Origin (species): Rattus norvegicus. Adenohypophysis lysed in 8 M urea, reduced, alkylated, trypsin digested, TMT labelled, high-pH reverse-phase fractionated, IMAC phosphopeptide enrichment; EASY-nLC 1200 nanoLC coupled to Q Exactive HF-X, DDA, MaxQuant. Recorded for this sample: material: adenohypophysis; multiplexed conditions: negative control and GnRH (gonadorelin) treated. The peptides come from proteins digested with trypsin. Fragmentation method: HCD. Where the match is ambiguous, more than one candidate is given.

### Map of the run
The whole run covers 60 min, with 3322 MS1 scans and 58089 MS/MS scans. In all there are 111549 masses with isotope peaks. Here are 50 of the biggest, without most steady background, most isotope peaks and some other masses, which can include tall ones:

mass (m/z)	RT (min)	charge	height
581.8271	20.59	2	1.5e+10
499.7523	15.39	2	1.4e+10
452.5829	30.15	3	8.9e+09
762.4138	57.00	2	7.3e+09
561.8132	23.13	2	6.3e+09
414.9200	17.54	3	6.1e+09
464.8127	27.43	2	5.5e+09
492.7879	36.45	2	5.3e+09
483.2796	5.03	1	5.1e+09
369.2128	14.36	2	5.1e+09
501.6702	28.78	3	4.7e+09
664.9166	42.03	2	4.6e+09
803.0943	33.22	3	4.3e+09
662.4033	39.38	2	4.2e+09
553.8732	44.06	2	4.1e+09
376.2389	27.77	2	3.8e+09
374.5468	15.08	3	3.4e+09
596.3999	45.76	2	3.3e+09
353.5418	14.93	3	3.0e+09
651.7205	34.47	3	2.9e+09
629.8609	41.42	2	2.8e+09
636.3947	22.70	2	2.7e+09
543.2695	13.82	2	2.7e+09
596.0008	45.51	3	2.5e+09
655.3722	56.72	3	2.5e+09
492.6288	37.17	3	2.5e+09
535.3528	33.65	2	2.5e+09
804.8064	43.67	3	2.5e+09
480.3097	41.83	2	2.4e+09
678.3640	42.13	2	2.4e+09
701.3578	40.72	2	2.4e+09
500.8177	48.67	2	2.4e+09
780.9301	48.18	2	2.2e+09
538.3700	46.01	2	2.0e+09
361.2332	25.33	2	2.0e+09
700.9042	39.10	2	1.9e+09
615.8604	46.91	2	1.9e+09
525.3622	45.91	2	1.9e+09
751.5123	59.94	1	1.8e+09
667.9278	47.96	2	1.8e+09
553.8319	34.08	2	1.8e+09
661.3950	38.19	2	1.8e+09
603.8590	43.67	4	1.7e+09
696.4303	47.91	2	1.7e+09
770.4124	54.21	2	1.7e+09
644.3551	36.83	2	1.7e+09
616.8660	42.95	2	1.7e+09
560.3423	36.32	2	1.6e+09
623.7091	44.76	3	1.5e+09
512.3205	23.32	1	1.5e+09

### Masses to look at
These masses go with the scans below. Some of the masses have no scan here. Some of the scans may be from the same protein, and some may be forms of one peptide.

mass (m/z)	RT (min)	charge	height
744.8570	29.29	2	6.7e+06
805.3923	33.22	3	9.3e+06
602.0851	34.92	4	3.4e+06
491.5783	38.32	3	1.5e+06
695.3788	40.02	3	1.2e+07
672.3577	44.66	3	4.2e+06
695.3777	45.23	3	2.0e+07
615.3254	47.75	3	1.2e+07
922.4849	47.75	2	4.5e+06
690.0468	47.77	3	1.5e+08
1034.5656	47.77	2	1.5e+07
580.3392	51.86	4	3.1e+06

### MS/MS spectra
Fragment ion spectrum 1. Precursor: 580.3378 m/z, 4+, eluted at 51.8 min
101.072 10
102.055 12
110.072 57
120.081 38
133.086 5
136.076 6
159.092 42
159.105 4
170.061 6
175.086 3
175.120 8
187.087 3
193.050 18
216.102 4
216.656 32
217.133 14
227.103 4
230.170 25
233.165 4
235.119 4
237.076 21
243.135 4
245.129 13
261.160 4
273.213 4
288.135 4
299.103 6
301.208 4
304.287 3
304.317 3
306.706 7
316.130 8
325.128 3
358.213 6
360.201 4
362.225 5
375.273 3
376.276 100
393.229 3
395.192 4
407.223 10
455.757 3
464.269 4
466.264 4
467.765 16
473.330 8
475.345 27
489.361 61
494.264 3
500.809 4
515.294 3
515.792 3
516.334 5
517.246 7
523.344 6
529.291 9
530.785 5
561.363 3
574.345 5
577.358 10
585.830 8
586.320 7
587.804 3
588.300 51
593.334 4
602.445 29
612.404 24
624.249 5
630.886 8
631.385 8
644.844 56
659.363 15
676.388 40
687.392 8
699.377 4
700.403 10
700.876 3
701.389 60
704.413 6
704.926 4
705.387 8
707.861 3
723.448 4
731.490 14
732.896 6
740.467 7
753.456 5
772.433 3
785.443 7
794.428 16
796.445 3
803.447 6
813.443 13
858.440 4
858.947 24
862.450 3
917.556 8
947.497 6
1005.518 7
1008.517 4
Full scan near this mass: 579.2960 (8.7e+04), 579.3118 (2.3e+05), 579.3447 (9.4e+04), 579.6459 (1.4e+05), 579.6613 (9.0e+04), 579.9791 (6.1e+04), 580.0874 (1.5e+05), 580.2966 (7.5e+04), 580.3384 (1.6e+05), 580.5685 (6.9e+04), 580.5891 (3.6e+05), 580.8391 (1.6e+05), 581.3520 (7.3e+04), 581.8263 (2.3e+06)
Annotation: 376.28 y1 +K[+229.1629], 475.35 y2 +V, 612.40 y3 +H, 306.71 y3++, 740.47 y4 +Q, 500.81 y6++ +FI, 574.35 y7++ +F, 630.89 y8++ +L, 704.41 y9++ +F, 586.32 y12+++ +DHP, 561.36 b3 +[+229.1629]-FLA, 676.39 b4 +D, 813.44 b5 +H, 407.22 b5++, 455.76 b6++ +P, 529.29 b7++ +F, 585.83 b8++ +L, 659.36 b9++ +F, 732.90 b10++ +F, 723.45 y4-NH3, 362.23 y4-NH3++, 358.21 int. PFL, 101.07 imm. Q, 110.07 imm. H, 120.08 imm. F, 230.17 intact tag, 631.39 y8++ M+1
Peptide: [+229.1629]-FLADHPFLFFIQHVK[+229.1629] isolated at M+1
Conf.: confident

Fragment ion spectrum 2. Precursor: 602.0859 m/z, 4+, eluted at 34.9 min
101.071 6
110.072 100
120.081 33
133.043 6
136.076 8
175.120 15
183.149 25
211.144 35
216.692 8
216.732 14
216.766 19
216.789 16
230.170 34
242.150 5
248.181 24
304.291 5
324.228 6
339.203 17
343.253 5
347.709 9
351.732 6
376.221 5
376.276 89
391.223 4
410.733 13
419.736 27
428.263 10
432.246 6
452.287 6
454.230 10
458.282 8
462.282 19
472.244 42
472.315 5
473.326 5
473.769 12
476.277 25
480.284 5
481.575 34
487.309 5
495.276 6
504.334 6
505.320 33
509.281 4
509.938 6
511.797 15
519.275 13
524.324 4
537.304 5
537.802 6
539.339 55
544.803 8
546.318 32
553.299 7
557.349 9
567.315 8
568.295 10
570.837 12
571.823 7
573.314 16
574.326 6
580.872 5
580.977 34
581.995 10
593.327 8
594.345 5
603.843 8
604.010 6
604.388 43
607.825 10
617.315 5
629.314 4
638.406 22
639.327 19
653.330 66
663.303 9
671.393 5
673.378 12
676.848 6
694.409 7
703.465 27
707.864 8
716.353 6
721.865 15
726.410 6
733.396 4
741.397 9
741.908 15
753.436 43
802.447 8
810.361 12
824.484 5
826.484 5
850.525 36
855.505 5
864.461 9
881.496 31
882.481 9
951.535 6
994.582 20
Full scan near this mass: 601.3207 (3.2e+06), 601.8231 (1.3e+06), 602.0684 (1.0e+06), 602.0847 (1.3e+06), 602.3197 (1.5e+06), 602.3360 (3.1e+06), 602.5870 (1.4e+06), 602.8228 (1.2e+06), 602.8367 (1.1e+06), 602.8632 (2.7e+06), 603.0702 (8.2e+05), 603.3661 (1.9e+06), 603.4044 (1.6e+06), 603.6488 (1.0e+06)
Annotation: 376.28 y1 +K[+229.1629], 505.32 y2 +E, 604.39 y3 +V, 703.47 y4 +V, 850.53 y5 +F, 351.73 b2++ +[+229.1629]-K[+229.1629]D, 473.77 b4++ +ED, 509.28 b5++ +A, 544.80 b6++ +A, 573.31 b7++ +G, 653.33 b8++ +C[+57.0215], 721.87 b9++ +H, 481.58 b9+++, 519.28 b10+++ +L, 568.30 b11+++ +F, 487.31 y2-H2O, 802.45 p+++, 110.07 imm. H, 120.08 imm. F, 133.04 imm. C(cam), 230.17 intact tag
Peptide: [+229.1629]-K[+229.1629]DEDAAGC[+57.0215]HLFVVEK[+229.1629]
Conf.: confident

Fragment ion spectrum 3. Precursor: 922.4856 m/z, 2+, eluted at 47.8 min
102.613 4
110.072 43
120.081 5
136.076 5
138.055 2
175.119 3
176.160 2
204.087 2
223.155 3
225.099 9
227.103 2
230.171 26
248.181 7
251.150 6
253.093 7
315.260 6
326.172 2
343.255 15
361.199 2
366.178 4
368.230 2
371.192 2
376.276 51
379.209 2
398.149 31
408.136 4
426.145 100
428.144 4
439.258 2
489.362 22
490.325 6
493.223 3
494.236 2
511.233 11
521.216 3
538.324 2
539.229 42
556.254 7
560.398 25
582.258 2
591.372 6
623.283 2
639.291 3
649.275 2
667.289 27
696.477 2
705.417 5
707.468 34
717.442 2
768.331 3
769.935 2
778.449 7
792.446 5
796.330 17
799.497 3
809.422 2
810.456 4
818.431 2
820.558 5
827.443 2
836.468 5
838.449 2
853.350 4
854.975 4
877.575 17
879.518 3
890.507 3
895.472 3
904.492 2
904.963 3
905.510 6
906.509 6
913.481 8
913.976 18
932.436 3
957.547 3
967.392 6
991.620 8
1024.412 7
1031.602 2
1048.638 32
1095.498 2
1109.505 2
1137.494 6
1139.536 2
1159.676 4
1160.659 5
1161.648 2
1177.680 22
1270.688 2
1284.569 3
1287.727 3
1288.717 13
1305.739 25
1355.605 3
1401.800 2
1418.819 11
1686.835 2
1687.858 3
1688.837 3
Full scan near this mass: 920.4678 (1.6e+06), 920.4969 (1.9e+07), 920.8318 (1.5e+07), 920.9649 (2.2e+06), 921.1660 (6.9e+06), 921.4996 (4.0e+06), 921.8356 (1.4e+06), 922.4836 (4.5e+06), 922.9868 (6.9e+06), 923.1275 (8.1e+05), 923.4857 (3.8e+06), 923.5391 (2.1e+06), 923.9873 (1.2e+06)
Annotation: 376.28 y1 +K[+229.1629], 489.36 y2 +L, 560.40 y3 +A, 707.47 y4 +F, 820.56 y5 +I, 877.58 y6 +G, 991.62 y7 +N, 1048.64 y8 +G, 1177.68 y9 +E, 1305.74 y10 +Q, 1418.82 y11 +L, 778.45 y12++ +H, 426.15 b3 +[+42.0106]-MDH, 539.23 b4 +L, 667.29 b5 +Q, 796.33 b6 +E, 853.35 b7 +G, 967.39 b8 +N, 1024.41 b9 +G, 1137.49 b10 +I, 1284.57 b11 +F, 1355.61 b12 +A, 1031.60 y8-NH3, 1159.68 y9-H2O, 1160.66 y9-NH3, 1287.73 y10-H2O, 1288.72 y10-NH3, 1401.80 y11-NH3, 769.94 y12-NH3++, 827.44 y13-NH3++, 408.14 b3-H2O, 521.22 b4-H2O, 649.28 b5-H2O, 398.15 a3, 511.23 a4, 639.29 a5, 768.33 a6, 1109.51 a10, 913.48 p-H2O++, 913.98 p-NH3++, 223.16 int. HL-CO, 225.10 int. DH-CO, 251.15 int. HL, 253.09 int. DH, 366.18 int. DHL, 371.19 int. LQE, 379.21 int. HLQ, 494.24 int. DHLQ, 110.07 imm. H, 120.08 imm. F, 230.17 intact tag
Peptide: [+42.0106]-MDHLQEGNGIFALK[+229.1629]
Conf.: confident

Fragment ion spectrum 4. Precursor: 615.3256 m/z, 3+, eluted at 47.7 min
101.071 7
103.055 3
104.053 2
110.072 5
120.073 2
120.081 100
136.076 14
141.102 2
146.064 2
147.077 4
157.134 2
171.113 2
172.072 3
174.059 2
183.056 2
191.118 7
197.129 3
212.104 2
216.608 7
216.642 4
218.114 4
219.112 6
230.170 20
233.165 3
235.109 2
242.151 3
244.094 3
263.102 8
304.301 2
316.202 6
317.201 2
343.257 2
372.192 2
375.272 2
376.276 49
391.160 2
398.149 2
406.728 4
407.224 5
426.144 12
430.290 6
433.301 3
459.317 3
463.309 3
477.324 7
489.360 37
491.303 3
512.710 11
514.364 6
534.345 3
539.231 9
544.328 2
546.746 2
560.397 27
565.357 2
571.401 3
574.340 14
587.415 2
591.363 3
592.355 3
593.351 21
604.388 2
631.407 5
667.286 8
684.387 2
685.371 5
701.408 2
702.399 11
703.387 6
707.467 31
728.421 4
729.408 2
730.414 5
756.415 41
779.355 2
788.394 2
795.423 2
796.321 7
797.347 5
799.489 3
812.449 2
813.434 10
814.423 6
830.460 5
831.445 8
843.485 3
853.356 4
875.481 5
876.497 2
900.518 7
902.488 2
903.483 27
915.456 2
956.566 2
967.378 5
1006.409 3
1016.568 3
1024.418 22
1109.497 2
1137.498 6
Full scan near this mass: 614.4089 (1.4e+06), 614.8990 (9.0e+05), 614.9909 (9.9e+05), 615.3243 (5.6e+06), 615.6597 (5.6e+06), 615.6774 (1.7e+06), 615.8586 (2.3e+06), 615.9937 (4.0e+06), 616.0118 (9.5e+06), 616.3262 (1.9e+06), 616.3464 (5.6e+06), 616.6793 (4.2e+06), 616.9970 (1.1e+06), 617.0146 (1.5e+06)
Same neutral mass as scan 3, at another charge and at about the same time. Recurring here: scan 3's b6, b7, b9, b10, y1, y2, y3 and y4.
Annotation: 376.28 y1 +K[+229.1629], 489.36 y2 +L, 560.40 y3 +A, 707.47 y4 +F, 174.06 b1 +[+42.0106]-M, 426.14 b3 +DH, 539.23 b4 +L, 667.29 b5 +Q, 796.32 b6 +E, 853.36 b7 +G, 1024.42 b9 +NG, 512.71 b9++, 1137.50 b10 +I, 701.41 y11-NH3++, 1006.41 b9-H2O, 146.06 a1, 398.15 a3, 1109.50 a10, 171.11 int. GI, 172.07 int. GN, 191.12 int. FA-CO, 219.11 int. FA, 242.15 int. LQ, 101.07 imm. Q, 104.05 imm. M, 110.07 imm. H, 120.08 imm. F, 230.17 intact tag
Peptide: [+42.0106]-MDHLQEGNGIFALK[+229.1629]
Conf.: confident

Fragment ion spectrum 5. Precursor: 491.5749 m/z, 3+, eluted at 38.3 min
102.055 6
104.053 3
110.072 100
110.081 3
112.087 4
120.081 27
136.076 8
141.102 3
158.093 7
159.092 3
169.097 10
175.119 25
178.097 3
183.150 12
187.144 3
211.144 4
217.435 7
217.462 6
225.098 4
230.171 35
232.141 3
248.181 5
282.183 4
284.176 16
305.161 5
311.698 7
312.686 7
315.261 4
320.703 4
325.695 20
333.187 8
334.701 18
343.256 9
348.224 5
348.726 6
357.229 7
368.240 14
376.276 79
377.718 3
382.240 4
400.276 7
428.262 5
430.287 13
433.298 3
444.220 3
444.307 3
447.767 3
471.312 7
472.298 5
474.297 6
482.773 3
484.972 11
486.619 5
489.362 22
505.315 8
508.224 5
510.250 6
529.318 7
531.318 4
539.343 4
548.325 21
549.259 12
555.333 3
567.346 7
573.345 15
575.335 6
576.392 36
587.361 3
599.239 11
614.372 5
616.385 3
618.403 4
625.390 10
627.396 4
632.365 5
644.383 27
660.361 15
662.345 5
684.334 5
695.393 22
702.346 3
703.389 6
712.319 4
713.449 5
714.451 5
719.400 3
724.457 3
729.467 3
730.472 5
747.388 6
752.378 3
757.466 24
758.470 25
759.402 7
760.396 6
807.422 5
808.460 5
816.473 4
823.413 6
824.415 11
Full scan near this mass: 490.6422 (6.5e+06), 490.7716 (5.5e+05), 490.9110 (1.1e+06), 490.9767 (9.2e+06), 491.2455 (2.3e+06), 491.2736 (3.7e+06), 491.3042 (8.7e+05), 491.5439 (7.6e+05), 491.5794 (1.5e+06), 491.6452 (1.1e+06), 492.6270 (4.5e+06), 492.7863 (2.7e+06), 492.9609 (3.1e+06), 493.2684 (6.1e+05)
Annotation: 175.12 y1 +R, 232.14 y2 +G, 508.22 y4 +M[+15.9949]E, 343.26 b1 +[+229.1629]-L, 400.28 b2 +G, 531.32 b3 +M, 632.37 b4 +T, 747.39 b5 +D, 158.09 y1-NH3, 444.22 y4-CH4SO, 315.26 a1, 719.40 a5, 102.06 imm. E, 104.05 imm. M, 112.09 imm. R-NH3, 120.08 imm. F, 230.17 intact tag
Peptide: [+229.1629]-LGMTDAFM[+15.9949]EGR
Conf.: fairly confident
Looks chimeric with: [+229.1629]-ITEALHSIK[+229.1629]/3 at m/z 490.64, with 376.28 y1, 489.36 y2, 573.35 b3, 576.39 y3, 644.38 b4, 713.45 y4, 757.47 b5

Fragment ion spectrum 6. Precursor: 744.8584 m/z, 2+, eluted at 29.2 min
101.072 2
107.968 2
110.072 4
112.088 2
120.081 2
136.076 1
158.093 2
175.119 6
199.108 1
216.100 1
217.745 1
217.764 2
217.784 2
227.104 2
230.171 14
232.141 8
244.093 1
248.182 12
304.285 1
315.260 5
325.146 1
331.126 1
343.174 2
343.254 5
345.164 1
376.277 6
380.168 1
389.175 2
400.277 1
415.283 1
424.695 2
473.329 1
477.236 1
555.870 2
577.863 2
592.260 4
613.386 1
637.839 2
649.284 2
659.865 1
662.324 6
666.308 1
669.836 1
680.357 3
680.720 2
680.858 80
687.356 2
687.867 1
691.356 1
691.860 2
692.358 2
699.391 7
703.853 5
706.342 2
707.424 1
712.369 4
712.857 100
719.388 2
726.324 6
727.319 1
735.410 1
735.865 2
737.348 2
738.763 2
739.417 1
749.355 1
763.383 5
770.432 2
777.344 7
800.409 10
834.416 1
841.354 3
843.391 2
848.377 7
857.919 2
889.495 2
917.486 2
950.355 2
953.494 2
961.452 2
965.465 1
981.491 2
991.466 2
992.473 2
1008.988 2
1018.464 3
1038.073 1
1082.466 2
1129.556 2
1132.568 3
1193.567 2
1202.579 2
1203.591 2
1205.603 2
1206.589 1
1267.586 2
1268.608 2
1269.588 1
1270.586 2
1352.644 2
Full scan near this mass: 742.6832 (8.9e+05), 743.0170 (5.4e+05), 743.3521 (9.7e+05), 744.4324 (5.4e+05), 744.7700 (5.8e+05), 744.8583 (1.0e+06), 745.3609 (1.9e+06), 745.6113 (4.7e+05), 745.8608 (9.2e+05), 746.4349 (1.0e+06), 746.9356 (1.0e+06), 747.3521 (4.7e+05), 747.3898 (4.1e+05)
Relative to scan 5, this peptide measures about 16.00 Da heavier. The peaks in common include scan 5's b1, b2, y1 and y2. Moved by the same mass: scan 5's b5 to 763.38.
Annotation: 175.12 y1 +R, 232.14 y2 +G, 726.32 y6, 841.35 y7 +D, 343.25 b1 +[+229.1629]-L, 400.28 b2 +G, 763.38 b5 +M[+15.9949]TD, 834.42 b6 +A, 981.49 b7 +F, 158.09 y1-NH3, 343.17 y3-H2O, 662.32 y6-CH4SO, 699.39 b5-CH4SO, 1193.57 b9-CH4SO, 315.26 a1, 953.49 a7, 712.86 p-CH4SO++, 112.09 imm. R-NH3, 120.08 imm. F, 230.17 intact tag
Peptide: [+229.1629]-LGM[+15.9949]TDAFM[+15.9949]EGR
Conf.: fairly confident

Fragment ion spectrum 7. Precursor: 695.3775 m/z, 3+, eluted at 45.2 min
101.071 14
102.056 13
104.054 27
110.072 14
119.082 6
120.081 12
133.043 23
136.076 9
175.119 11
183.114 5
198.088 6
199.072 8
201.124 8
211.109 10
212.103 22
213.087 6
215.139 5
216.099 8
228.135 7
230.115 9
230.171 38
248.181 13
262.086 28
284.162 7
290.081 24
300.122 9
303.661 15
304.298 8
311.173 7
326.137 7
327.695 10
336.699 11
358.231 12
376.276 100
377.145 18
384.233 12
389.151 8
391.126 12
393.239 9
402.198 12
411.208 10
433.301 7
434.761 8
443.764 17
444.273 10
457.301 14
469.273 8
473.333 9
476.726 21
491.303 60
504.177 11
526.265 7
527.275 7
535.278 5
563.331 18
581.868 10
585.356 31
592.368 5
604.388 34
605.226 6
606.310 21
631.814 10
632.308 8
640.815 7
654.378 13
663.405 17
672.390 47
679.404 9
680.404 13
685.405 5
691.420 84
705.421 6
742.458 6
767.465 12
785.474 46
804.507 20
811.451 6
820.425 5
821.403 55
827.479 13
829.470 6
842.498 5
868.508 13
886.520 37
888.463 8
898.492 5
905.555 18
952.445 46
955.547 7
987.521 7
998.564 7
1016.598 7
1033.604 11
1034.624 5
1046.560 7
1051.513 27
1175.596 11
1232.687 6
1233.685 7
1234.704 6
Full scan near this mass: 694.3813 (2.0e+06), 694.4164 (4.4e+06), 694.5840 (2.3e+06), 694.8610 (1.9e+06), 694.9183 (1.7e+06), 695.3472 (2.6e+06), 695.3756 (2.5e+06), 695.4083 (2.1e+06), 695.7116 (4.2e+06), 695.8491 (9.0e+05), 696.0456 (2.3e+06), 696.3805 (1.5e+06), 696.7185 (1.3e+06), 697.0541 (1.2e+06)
Annotation: 376.28 y1 +K[+229.1629], 491.30 y2 +D, 604.39 y3 +L, 691.42 y4 +S, 804.51 y5 +L, 905.56 y6 +T, 1033.60 y7 +Q, 535.28 b3 +[+229.1629]-GM[+15.9949]T, 606.31 b4 +A, 821.40 b6 +SQ, 952.45 b7 +M, 1051.51 b8 +V, 444.27 y6-H2O++, 987.52 b8-CH4SO, 101.07 imm. Q, 104.05 imm. M, 230.17 intact tag
Peptide: [+229.1629]-GM[+15.9949]TASQMVQTLSLDK[+229.1629]
Conf.: confident

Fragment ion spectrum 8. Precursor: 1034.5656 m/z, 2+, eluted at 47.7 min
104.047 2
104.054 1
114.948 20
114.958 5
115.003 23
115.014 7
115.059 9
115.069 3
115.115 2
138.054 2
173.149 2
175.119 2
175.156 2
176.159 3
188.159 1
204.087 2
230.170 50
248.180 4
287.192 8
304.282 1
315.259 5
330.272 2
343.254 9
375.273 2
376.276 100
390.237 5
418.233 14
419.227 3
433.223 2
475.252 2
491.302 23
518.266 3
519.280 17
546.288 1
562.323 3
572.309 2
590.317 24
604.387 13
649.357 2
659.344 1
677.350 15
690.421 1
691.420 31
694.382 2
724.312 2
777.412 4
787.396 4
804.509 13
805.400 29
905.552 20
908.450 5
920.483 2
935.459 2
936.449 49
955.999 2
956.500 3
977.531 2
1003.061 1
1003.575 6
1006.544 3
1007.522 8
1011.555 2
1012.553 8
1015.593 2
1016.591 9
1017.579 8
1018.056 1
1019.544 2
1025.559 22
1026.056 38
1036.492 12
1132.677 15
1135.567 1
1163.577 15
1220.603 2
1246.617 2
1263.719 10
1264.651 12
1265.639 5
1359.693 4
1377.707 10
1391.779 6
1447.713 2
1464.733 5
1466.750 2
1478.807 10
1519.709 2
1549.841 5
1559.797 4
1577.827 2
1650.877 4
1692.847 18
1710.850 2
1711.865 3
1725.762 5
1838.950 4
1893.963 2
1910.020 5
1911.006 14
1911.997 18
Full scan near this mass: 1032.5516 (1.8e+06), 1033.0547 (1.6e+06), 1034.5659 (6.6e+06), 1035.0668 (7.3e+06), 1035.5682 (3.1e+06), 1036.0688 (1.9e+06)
Against scan 7, this peptide measures about 15.99 Da lighter. The peaks in common include scan 7's y1, y2, y3, y4, y5 and y6. Moved by the same mass: scan 7's b3 to 519.28, b4 to 590.32, b7 to 936.45.
Annotation: 376.28 y1 +K[+229.1629], 491.30 y2 +D, 604.39 y3 +L, 691.42 y4 +S, 804.51 y5 +L, 905.55 y6 +T, 1132.68 y8 +VQ, 1263.72 y9 +M, 1391.78 y10 +Q, 1478.81 y11 +S, 1549.84 y12 +A, 287.19 b1 +[+229.1629]-G, 418.23 b2 +M, 519.28 b3 +T, 590.32 b4 +A, 677.35 b5 +S, 936.45 b7 +QM, 1163.58 b9 +VQ, 1377.71 b11 +TL, 1464.73 b12 +S, 1577.83 b13 +L, 1692.85 b14 +D, 1015.59 y7-H2O, 1016.59 y7-NH3, 572.31 b4-H2O, 659.34 b5-H2O, 787.40 b6-H2O, 1246.62 b10-H2O, 1359.69 b11-H2O, 1447.71 b12-NH3, 390.24 a2, 562.32 a4, 649.36 a5, 908.45 a7, 1025.56 p-H2O++, 1026.06 p-NH3++, 104.05 imm. M, 230.17 intact tag
Peptide: [+229.1629]-GMTASQMVQTLSLDK[+229.1629]
Conf.: confident

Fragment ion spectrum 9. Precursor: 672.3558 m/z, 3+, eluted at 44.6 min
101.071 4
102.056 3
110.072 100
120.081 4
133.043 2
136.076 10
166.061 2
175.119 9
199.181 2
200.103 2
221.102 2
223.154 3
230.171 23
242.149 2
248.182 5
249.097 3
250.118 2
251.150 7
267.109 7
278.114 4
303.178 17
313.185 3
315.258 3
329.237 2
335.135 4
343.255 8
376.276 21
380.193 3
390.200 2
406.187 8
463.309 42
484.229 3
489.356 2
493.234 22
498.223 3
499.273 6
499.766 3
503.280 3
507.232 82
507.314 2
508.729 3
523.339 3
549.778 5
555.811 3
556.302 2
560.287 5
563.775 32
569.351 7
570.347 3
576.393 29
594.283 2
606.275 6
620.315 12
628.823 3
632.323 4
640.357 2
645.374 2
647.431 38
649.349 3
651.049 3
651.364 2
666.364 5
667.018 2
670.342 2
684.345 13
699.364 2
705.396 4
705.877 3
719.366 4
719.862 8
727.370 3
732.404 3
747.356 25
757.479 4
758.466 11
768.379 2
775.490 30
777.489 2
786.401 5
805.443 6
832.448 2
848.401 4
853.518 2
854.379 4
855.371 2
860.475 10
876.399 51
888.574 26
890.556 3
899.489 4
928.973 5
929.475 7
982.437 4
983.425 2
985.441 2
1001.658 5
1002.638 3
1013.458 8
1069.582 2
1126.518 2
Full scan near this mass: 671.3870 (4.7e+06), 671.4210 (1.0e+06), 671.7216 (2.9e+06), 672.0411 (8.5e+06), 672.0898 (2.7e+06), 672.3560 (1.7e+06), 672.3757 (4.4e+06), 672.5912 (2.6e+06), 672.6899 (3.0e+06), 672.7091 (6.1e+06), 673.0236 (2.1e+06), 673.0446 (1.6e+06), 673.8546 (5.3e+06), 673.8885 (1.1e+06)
Annotation: 175.12 y1 +R, 406.19 y3 +AC[+57.0215], 705.40 y10++, 606.28 b3 +[+229.1629]-TC[+57.0215]D, 719.37 b4 +I, 832.45 b5 +L, 805.44 b10++, 860.48 y5-H2O, 666.36 p-H2O+++, 120.08 imm. F, 133.04 imm. C(cam), 230.17 intact tag
Peptide: [+229.1629]-TC[+57.0215]DILASFK[+229.1629]DAC[+57.0215]R
Conf.: fairly confident

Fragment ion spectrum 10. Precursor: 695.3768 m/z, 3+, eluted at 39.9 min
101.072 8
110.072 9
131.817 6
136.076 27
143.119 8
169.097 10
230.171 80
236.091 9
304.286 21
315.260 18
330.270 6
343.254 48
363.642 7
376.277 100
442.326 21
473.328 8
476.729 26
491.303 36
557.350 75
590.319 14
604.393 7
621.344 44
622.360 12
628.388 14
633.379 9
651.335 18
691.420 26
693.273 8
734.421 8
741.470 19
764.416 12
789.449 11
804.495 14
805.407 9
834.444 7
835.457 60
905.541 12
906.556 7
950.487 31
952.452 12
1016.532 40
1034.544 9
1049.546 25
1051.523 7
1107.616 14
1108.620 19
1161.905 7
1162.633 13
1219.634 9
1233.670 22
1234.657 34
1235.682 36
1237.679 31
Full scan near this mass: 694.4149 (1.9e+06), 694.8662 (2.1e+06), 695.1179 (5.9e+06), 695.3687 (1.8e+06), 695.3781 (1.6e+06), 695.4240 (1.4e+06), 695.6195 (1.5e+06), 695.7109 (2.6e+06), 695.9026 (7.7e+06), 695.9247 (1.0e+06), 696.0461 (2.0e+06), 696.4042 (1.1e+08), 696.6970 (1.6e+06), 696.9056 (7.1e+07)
The same precursor as scan 7, but 5 min earlier. A modification may sit on another residue here, which would move the fragments between the two sites. Shared peaks include scan 7's b7, b8, y1, y2, y3, y4, y5 and y6.
Annotation: 376.28 y1 +K[+229.1629], 491.30 y2 +D, 604.39 y3 +L, 691.42 y4 +S, 804.50 y5 +L, 905.54 y6 +T, 590.32 b4, 805.41 b6 +SQ, 952.45 b7 +M[+15.9949], 1051.52 b8 +V, 101.07 imm. Q, 230.17 intact tag
Peptide: [+229.1629]-GMTASQM[+15.9949]VQTLSLDK[+229.1629]
Conf.: confident

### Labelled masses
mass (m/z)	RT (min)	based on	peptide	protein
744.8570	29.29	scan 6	[+229.1629]-LGM[+15.9949]TDAFM[+15.9949]EGR	Serpinb6a
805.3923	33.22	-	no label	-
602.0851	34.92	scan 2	[+229.1629]-K[+229.1629]DEDAAGC[+57.0215]HLFVVEK[+229.1629]	Ibtk
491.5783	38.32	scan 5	[+229.1629]-LGMTDAFM[+15.9949]EGR	Serpinb6a
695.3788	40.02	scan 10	[+229.1629]-GMTASQM[+15.9949]VQTLSLDK[+229.1629]	Serpinb6a
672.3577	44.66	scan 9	[+229.1629]-TC[+57.0215]DILASFK[+229.1629]DAC[+57.0215]R	Serpinb6a
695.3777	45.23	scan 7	[+229.1629]-GM[+15.9949]TASQMVQTLSLDK[+229.1629]	Serpinb6a
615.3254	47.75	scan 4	[+42.0106]-MDHLQEGNGIFALK[+229.1629]	Serpinb6a
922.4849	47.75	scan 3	[+42.0106]-MDHLQEGNGIFALK[+229.1629]	Serpinb6a
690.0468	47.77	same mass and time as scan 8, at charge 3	[+229.1629]-GMTASQMVQTLSLDK[+229.1629]	Serpinb6a
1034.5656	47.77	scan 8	[+229.1629]-GMTASQMVQTLSLDK[+229.1629]	Serpinb6a
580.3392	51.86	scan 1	[+229.1629]-FLADHPFLFFIQHVK[+229.1629] isolated at M+1	Serpinb6a

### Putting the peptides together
- Scans 1, 3, 4, 5, 6, 7, 8, 9 and 10: 5 peptides of Serpin B6 (Serpinb6a, A0ABK0LM84). These scans cover residues 65-78, 111-125, 165-177, 355-365 and 416-430 of its 443 residues.